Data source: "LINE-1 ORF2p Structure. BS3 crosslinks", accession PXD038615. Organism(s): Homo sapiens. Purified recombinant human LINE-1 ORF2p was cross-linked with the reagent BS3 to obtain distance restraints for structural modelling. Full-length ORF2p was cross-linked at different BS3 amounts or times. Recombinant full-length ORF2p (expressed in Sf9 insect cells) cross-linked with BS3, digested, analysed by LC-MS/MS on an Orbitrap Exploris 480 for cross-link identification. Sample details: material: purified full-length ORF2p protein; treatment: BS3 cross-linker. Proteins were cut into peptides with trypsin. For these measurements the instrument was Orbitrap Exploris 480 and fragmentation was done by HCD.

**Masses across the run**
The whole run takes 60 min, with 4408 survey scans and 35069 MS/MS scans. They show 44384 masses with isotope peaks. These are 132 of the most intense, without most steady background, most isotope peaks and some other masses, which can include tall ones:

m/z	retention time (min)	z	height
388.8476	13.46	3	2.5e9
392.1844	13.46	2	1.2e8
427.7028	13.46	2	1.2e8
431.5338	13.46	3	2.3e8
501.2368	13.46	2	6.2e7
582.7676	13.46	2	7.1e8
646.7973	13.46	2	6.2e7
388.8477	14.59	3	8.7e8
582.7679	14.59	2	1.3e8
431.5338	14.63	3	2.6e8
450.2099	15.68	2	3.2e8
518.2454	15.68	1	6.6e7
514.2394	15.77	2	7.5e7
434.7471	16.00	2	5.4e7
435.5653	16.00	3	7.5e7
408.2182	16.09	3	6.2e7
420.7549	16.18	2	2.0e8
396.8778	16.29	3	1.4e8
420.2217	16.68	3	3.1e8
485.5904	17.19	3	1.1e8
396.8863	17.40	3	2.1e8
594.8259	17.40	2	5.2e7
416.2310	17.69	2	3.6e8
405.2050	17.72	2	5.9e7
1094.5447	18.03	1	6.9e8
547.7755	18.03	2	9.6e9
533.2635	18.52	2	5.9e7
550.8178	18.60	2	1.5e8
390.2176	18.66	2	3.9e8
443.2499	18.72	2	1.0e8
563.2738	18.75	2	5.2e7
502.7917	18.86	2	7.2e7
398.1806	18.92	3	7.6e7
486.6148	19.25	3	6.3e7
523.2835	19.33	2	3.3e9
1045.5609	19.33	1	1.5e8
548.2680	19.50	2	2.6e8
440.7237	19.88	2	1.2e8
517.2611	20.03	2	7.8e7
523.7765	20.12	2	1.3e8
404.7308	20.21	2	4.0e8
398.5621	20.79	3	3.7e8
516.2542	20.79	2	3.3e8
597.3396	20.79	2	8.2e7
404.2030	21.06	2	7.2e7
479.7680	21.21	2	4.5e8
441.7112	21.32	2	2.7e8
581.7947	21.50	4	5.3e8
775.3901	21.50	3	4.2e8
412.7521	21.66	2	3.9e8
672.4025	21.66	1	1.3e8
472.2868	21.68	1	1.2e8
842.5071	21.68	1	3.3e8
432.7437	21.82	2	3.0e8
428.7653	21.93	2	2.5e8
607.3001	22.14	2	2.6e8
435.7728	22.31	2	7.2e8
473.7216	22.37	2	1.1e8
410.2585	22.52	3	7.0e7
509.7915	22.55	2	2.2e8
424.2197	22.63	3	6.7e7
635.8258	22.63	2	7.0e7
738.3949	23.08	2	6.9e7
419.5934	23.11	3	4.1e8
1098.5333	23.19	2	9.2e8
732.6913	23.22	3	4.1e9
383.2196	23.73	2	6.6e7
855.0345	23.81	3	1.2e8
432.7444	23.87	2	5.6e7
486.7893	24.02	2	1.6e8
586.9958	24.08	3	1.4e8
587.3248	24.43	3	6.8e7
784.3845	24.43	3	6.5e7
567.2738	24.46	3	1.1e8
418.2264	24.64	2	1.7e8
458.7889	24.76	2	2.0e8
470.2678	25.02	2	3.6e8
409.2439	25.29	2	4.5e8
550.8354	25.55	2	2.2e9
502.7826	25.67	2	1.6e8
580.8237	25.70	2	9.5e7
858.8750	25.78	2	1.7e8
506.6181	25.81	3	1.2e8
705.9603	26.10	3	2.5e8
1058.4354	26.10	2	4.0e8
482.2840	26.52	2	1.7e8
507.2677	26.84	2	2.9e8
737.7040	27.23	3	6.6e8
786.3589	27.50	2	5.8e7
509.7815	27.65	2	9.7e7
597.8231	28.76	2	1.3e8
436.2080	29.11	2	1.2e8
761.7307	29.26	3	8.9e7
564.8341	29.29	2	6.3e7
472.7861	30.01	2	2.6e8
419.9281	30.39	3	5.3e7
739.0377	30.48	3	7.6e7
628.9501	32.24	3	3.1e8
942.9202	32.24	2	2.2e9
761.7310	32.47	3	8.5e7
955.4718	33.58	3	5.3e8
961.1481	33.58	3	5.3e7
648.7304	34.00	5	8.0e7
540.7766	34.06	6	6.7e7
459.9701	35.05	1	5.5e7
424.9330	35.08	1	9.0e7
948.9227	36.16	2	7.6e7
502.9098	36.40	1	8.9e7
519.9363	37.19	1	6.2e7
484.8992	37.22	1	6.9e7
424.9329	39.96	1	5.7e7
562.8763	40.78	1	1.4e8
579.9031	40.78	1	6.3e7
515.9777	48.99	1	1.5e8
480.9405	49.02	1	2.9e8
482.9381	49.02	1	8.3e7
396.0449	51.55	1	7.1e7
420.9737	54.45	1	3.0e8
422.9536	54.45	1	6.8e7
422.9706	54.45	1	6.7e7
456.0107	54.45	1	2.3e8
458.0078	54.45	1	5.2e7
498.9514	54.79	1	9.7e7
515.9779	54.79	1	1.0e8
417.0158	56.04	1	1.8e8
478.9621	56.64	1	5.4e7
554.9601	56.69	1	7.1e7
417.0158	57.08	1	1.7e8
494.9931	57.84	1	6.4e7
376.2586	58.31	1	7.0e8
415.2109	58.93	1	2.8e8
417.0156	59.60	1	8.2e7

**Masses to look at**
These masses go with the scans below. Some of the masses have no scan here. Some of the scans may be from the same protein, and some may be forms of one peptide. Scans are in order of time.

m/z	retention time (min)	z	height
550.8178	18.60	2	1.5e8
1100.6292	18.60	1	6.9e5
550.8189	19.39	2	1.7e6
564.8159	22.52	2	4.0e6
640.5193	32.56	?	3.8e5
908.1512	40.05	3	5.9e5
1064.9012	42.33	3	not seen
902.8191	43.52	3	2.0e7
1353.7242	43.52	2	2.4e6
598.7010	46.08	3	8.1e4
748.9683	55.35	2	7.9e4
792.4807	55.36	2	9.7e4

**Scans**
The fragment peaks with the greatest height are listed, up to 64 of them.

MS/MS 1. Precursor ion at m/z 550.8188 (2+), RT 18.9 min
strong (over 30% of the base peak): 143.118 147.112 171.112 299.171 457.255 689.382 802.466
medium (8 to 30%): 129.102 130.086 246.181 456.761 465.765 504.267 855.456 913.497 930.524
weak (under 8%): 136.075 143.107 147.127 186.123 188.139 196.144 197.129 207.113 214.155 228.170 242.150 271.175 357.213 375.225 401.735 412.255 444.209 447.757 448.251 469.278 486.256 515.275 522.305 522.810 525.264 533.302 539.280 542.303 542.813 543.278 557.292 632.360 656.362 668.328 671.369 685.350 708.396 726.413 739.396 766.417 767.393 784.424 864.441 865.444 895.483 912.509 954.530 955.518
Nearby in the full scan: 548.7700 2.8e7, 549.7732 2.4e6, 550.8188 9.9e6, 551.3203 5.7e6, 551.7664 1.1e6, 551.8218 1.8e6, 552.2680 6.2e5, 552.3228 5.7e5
Top hit: GIQLGKEEVK
Posterior probability: 99%
Source protein: LINE-1 retrotransposable element ORF2 protein (O00370)
Assigned peaks: {"y1-18": 129.102, "y1-17": 130.086, "a2": 143.118, "y1": 147.112, "b2": 171.112, "int. GK": 186.123, "int. IQ-28": 214.155, "y2-18": 228.170, "int. IQ": 242.150, "y2": 246.181, "a3": 271.175, "b3": 299.171, "y3-18": 357.213, "y3": 375.225, "y7^2": 401.735, "b4": 412.255, "int. GKEE": 444.209, "y8-18^2": 456.761, "y8-17^2": 457.255, "y8^2": 465.765, "b5": 469.278, "y4-18": 486.256, "y4": 504.267, "y9^2": 522.305, "y9^2 13C": 522.810, "parent-17^2": 542.303, "y5": 632.360, "y6-18": 671.369, "y6": 689.382, "b7-18": 708.396, "b7": 726.413, "y7": 802.466, "b8": 855.456, "y8-18": 912.509, "y8-17": 913.497, "y8": 930.524, "b9": 954.530}

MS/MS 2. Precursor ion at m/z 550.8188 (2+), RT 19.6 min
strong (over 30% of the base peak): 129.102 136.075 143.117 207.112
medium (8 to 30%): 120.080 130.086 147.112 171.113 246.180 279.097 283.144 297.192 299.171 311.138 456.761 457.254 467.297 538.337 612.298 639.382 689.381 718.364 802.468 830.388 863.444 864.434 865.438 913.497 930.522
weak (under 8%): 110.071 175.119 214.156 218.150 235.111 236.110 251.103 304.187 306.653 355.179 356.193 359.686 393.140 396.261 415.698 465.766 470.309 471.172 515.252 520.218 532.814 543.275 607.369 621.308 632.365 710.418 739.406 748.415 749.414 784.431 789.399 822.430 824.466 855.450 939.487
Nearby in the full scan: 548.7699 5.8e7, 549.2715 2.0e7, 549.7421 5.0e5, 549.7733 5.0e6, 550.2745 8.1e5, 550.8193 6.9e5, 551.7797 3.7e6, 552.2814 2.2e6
Same precursor as scan 1. The peaks in common include that scan's b8, y1, y2, y5, y6, y7, y8 and y8^2.
Top hit: GIQLGKEEVK
Posterior probability: 99%
Source protein: LINE-1 retrotransposable element ORF2 protein (O00370)
Assigned peaks: {"y1-18": 129.102, "y1-17": 130.086, "a2": 143.117, "y1": 147.112, "b2": 171.113, "y2": 246.180, "b3": 299.171, "y8-18^2": 456.761, "y8-17^2": 457.254, "y8^2": 465.766, "y5": 632.365, "y6": 689.381, "y7": 802.468, "b8": 855.450, "y8-17": 913.497, "y8": 930.522}

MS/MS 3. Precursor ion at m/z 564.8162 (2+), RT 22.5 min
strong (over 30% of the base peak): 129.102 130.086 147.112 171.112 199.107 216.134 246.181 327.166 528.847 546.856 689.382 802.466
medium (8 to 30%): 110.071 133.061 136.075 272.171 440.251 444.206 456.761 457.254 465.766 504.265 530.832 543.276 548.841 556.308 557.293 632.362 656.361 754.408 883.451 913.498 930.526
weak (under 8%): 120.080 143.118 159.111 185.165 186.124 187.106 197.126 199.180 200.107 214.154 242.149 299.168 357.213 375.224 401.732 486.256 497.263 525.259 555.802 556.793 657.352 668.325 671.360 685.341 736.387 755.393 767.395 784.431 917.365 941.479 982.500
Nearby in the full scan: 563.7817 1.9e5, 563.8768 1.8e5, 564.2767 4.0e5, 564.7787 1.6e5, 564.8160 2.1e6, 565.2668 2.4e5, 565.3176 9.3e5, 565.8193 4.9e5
Compared with scan 1, this peptide measures about 27.99 Da heavier. Recurring here: that scan's y3, y4, y5, y6, y7, y7^2, y8 and y8^2. Shifted by that mass: that scan's b2 to 199.107, b3 to 327.166, b4 to 440.251, b7 to 754.408, b8 to 883.451.
Top hit: (fo)-GIQLGKEEVK
Posterior probability: 90%
Source protein: LINE-1 retrotransposable element ORF2 protein (O00370)
Assigned peaks: {"y1-18": 129.102, "y1-17": 130.086, "y1": 147.112, "a2": 171.112, "int. GK": 186.124, "b2": 199.107, "int. IQ-28": 214.154, "int. IQ": 242.149, "y2": 246.181, "a3": 299.168, "b3": 327.166, "y3-18": 357.213, "y3": 375.224, "y7^2": 401.732, "b4": 440.251, "int. GKEE": 444.206, "y8-18^2": 456.761, "y8-17^2": 457.254, "y8^2": 465.766, "y4-18": 486.256, "y4": 504.265, "parent-17^2": 556.308, "y5": 632.362, "y6": 689.382, "b7": 754.408, "y7": 802.466, "b8": 883.451, "y8-17": 913.498, "y8": 930.526}

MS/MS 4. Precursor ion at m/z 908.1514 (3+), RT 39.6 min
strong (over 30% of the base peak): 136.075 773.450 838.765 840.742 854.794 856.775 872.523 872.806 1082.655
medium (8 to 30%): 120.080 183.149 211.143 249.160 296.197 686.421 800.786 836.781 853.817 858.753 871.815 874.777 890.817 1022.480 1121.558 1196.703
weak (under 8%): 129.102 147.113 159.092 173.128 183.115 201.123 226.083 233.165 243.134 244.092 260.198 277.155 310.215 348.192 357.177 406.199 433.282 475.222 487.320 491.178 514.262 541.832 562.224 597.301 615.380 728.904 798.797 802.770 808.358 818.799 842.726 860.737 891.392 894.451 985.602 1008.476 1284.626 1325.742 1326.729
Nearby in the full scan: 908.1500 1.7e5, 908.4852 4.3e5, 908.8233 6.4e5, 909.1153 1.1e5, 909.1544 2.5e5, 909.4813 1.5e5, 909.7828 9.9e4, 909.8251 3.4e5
Top hit: LSLFADDM(ox)IVYLENPIVSAQNLLK
Posterior probability: 99%
Source protein: LINE-1 retrotransposable element ORF2 protein (O00370)
Assigned peaks: {"imm F": 120.080, "y1-18": 129.102, "imm Y": 136.075, "y1": 147.113, "a2": 173.128, "b2-18": 183.115, "b2": 201.123, "y2": 260.198, "b3-18": 296.197, "int. PIV": 310.215, "int. SLF": 348.192, "int. LEN": 357.177, "int. YLE": 406.199, "int. DM(ox)IV": 475.222, "y4": 487.320, "int. DDM(ox)I": 491.178, "y10^2": 541.832, "y5": 615.380, "y6": 686.421, "y7": 773.450, "y8": 872.523, "b8-18": 891.392, "y9": 985.602, "b9": 1022.480, "y10": 1082.655, "b10": 1121.558, "y11": 1196.703, "b11": 1284.626, "y12": 1325.742}

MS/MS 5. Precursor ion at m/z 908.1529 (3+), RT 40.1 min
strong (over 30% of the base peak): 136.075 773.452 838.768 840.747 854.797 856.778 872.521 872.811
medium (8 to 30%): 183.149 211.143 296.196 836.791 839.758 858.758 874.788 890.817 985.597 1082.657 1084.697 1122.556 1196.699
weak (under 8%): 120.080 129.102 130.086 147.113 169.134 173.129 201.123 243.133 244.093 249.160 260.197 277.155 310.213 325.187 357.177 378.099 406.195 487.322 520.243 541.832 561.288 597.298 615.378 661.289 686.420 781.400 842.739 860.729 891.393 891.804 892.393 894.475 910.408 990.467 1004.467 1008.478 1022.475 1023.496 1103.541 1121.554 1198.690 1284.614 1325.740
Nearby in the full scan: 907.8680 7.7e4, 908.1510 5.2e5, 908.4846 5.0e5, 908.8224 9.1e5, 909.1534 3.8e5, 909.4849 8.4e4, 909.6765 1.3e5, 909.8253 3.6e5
Same precursor as scan 4 and at about the same time. Shared peaks include scan 4's y6, y7, y8, y9, y10, y10^2, y11 and y12.
Top hit: LSLFADDM(ox)IVYLENPIVSAQNLLK
Posterior probability: 99%
Source protein: LINE-1 retrotransposable element ORF2 protein (O00370)
Assigned peaks: {"imm F": 120.080, "y1-18": 129.102, "y1-17": 130.086, "imm Y": 136.075, "y1": 147.113, "a2": 173.129, "b2": 201.123, "y2": 260.197, "b3-18": 296.196, "int. PIV": 310.213, "int. NPI": 325.187, "int. LEN": 357.177, "int. DDM(ox)": 378.099, "int. YLE": 406.195, "y4": 487.322, "int. YLEN": 520.243, "y10^2": 541.832, "y5": 615.378, "y6": 686.420, "y7": 773.452, "y8": 872.521, "b8-18": 891.393, "b8-18 13C": 892.393, "y9": 985.597, "b9-18": 1004.467, "y10": 1082.657, "b10-18": 1103.541, "b10": 1121.554, "b10 13C": 1122.556, "y11": 1196.699, "b11": 1284.614, "y12": 1325.740}

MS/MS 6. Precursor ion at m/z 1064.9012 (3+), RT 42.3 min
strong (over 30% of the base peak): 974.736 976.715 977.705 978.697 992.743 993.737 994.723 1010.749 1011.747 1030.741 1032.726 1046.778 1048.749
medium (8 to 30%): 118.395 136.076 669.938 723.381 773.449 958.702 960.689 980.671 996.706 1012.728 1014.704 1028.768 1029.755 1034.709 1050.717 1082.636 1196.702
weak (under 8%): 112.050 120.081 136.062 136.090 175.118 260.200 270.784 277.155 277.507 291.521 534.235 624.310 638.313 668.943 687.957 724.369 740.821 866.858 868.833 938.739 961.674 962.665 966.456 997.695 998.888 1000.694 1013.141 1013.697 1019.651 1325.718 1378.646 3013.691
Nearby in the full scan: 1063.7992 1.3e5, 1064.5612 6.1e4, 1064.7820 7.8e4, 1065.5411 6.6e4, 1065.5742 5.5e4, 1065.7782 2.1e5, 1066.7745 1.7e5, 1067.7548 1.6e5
Top hit: EEVKLSLFADDMIVYLENPIVSAQNLLK picked at isotope +1
Posterior probability: 75%
Source protein: LINE-1 retrotransposable element ORF2 protein (O00370), if the peptide is right
Assigned peaks: {"imm F": 120.081, "imm Y": 136.076, "y2": 260.200, "b11^2": 624.310, "y7": 773.449, "y10": 1082.636, "y11": 1196.702, "y12": 1325.718, "b12": 1378.646}

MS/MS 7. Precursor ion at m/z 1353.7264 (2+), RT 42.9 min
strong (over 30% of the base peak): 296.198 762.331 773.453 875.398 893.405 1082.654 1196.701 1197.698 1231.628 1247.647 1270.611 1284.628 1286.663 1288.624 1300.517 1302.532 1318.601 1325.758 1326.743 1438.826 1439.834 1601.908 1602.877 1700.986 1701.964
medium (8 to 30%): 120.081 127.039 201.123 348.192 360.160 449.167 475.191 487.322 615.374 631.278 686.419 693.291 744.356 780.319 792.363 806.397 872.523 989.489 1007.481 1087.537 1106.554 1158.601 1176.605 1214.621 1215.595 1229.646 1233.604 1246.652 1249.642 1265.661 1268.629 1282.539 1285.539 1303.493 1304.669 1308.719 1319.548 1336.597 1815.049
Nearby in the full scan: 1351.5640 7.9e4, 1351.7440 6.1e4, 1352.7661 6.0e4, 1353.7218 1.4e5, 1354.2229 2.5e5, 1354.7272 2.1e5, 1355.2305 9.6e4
Against scan 4, the neutral mass is about 15.99 Da lighter. The peaks in common include scan 4's y4, y5, y6, y7, y8, y10, y11 and y12. Moved by the same mass: that scan's b11 to 1268.629.
Top hit: LSLFADDMIVYLENPIVSAQNLLK
Posterior probability: 99%
Source protein: LINE-1 retrotransposable element ORF2 protein (O00370)
Assigned peaks: {"imm F": 120.081, "b2": 201.123, "b3-18": 296.198, "int. SLF": 348.192, "int. DMI": 360.160, "int. FADD": 449.167, "y4": 487.322, "y5": 615.374, "y6": 686.419, "b7-18": 744.356, "y7": 773.453, "y8": 872.523, "b8-18": 875.398, "b8": 893.405, "y10": 1082.654, "b10-18": 1087.537, "y11": 1196.701, "y11 13C": 1197.698, "b11": 1268.629, "y12-17": 1308.719, "y12": 1325.758, "y13": 1438.826, "y13 13C": 1439.834, "y14": 1601.908, "y15": 1700.986}

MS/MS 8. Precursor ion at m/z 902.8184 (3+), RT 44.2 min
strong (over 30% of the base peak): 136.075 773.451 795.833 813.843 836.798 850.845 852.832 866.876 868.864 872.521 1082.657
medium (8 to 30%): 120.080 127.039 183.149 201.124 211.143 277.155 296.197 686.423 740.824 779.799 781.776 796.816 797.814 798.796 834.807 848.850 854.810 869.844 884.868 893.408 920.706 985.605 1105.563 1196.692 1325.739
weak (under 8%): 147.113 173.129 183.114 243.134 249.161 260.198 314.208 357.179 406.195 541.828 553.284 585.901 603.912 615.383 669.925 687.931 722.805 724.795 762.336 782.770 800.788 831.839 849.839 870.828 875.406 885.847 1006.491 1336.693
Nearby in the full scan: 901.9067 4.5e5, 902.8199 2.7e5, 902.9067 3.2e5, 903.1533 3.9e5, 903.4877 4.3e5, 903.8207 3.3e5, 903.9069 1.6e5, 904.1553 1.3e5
Same neutral mass as scan 7, at another charge. Recurring here: scan 7's b8, y5, y6, y7, y8, y10, y11 and y12.
Top hit: LSLFADDMIVYLENPIVSAQNLLK
Posterior probability: 99%
Source protein: LINE-1 retrotransposable element ORF2 protein (O00370)
Assigned peaks: {"imm F": 120.080, "imm Y": 136.075, "y1": 147.113, "a2": 173.129, "b2-18": 183.114, "b2": 201.124, "y2": 260.198, "b3-18": 296.197, "b3": 314.208, "int. LEN": 357.179, "int. YLE": 406.195, "y10^2": 541.828, "y5": 615.383, "y6": 686.423, "y7": 773.451, "y8": 872.521, "b8-18": 875.406, "b8": 893.408, "y9": 985.605, "b9": 1006.491, "y10": 1082.657, "b10": 1105.563, "y11": 1196.692, "y12": 1325.739}

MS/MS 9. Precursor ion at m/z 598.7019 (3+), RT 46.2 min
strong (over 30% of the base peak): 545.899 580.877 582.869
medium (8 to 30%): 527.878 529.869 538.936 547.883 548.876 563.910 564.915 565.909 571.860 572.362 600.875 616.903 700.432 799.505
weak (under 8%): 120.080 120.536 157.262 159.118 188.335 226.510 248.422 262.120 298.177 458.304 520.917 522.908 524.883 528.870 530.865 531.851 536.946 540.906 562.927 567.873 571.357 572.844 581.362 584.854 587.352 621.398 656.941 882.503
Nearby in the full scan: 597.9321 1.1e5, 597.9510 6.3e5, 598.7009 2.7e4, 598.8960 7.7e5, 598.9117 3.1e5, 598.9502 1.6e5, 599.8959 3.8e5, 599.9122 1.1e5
Top hit: PLSPLLFNIVLEVLAR
Posterior probability: 90%
Source protein: LINE-1 retrotransposable element ORF2 protein (O00370)
Assigned peaks: {"imm F": 120.080, "b3": 298.177, "y5": 587.352, "b6": 621.398, "y6": 700.432, "y7": 799.505, "b8": 882.503}

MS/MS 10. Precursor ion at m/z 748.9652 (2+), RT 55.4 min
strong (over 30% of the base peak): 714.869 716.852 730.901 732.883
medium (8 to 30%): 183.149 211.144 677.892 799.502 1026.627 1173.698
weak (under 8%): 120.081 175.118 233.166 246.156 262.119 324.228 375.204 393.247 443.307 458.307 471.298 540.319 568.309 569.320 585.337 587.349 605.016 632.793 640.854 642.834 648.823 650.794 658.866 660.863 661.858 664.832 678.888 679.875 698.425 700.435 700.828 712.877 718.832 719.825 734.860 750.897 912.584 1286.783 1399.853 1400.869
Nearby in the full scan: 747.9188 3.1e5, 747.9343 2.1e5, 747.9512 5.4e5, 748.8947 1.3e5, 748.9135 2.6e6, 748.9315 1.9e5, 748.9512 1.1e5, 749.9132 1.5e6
Against scan 9, this peptide measures about 297.17 Da lighter. Recurring here: that scan's y5, y6 and y7. Shifted by that mass: that scan's b6 to 324.228 (b3 here), b8 to 585.337 (b5 here).
Top hit: PLLFNIVLEVLAR
Posterior probability: 99%
Source protein: LINE-1 retrotransposable element ORF2 protein (O00370)
Assigned peaks: {"imm F": 120.081, "y1": 175.118, "a2": 183.149, "b2": 211.144, "y2": 246.156, "b3": 324.228, "int. LFN": 375.204, "y4": 458.307, "b4": 471.298, "b5-17": 568.309, "b5": 585.337, "y5": 587.349, "b6": 698.425, "y6": 700.435, "y7": 799.502, "y8": 912.584, "y9": 1026.627, "y10": 1173.698, "y11": 1286.783, "y12": 1399.853, "y12 13C": 1400.869}

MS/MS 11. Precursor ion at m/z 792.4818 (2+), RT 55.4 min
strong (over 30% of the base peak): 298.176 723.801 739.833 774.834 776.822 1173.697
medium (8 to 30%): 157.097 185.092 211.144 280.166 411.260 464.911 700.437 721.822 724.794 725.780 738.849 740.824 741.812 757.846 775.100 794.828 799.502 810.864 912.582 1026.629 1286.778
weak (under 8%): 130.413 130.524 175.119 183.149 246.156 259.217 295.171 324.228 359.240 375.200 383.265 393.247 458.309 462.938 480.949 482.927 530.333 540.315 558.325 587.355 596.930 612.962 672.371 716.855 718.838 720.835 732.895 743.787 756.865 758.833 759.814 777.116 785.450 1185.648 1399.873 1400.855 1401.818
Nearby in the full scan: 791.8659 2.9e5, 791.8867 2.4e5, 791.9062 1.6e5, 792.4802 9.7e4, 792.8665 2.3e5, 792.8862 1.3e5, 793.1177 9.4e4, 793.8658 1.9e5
Against scan 10, this peptide measures about 87.03 Da heavier. The two peak together, so the shorter may have broken off the longer in the ion source. The peaks in common include that scan's y5, y6, y7, y8, y9, y10, y11 and y12. Shifted by that mass: that scan's b2 to 298.176 (b3 here), b3 to 411.260 (b4 here), b4 to 558.325 (b5 here), b5 to 672.371 (b6 here), b6 to 785.450 (b7 here).
Top hit: SPLLFNIVLEVLAR
Posterior probability: 99%
Source protein: LINE-1 retrotransposable element ORF2 protein (O00370)
Assigned peaks: {"a2": 157.097, "y1": 175.119, "b2": 185.092, "y2": 246.156, "b3-18": 280.166, "b3": 298.176, "int. PLL": 324.228, "y3": 359.240, "int. LFN": 375.200, "a4": 383.265, "b4-18": 393.247, "b4": 411.260, "y4": 458.309, "a5": 530.333, "b5-18": 540.315, "b5": 558.325, "y5": 587.355, "b6": 672.371, "y6": 700.437, "b7": 785.450, "y7": 799.502, "y8": 912.582, "y9": 1026.629, "y10": 1173.697, "y11": 1286.778, "y12": 1399.873}

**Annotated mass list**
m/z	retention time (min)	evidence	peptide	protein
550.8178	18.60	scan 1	GIQLGKEEVK	LINE-1 retrotransposable element ORF2 protein (O00370)
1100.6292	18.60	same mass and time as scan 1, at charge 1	GIQLGKEEVK	LINE-1 retrotransposable element ORF2 protein (O00370)
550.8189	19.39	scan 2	GIQLGKEEVK	LINE-1 retrotransposable element ORF2 protein (O00370)
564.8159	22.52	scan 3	(fo)-GIQLGKEEVK	LINE-1 retrotransposable element ORF2 protein (O00370)
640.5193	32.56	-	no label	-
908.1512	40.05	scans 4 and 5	LSLFADDM(ox)IVYLENPIVSAQNLLK	LINE-1 retrotransposable element ORF2 protein (O00370)
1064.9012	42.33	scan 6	EEVKLSLFADDMIVYLENPIVSAQNLLK picked at isotope +1 (uncertain)	LINE-1 retrotransposable element ORF2 protein (O00370), if the peptide is right
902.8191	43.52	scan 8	LSLFADDMIVYLENPIVSAQNLLK	LINE-1 retrotransposable element ORF2 protein (O00370)
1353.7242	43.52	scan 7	LSLFADDMIVYLENPIVSAQNLLK	LINE-1 retrotransposable element ORF2 protein (O00370)
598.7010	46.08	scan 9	PLSPLLFNIVLEVLAR	LINE-1 retrotransposable element ORF2 protein (O00370)
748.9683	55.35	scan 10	PLLFNIVLEVLAR	LINE-1 retrotransposable element ORF2 protein (O00370)
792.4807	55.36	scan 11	SPLLFNIVLEVLAR	LINE-1 retrotransposable element ORF2 protein (O00370)

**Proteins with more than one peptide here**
- Scans 1, 2, 3, 4, 5, 7, 8, 9, 10 and 11: 5 peptides of LINE-1 retrotransposable element ORF2 protein (O00370). These scans cover residues 662-677 and 687-720 of its 1275 residues. Scan 6 may belong here too.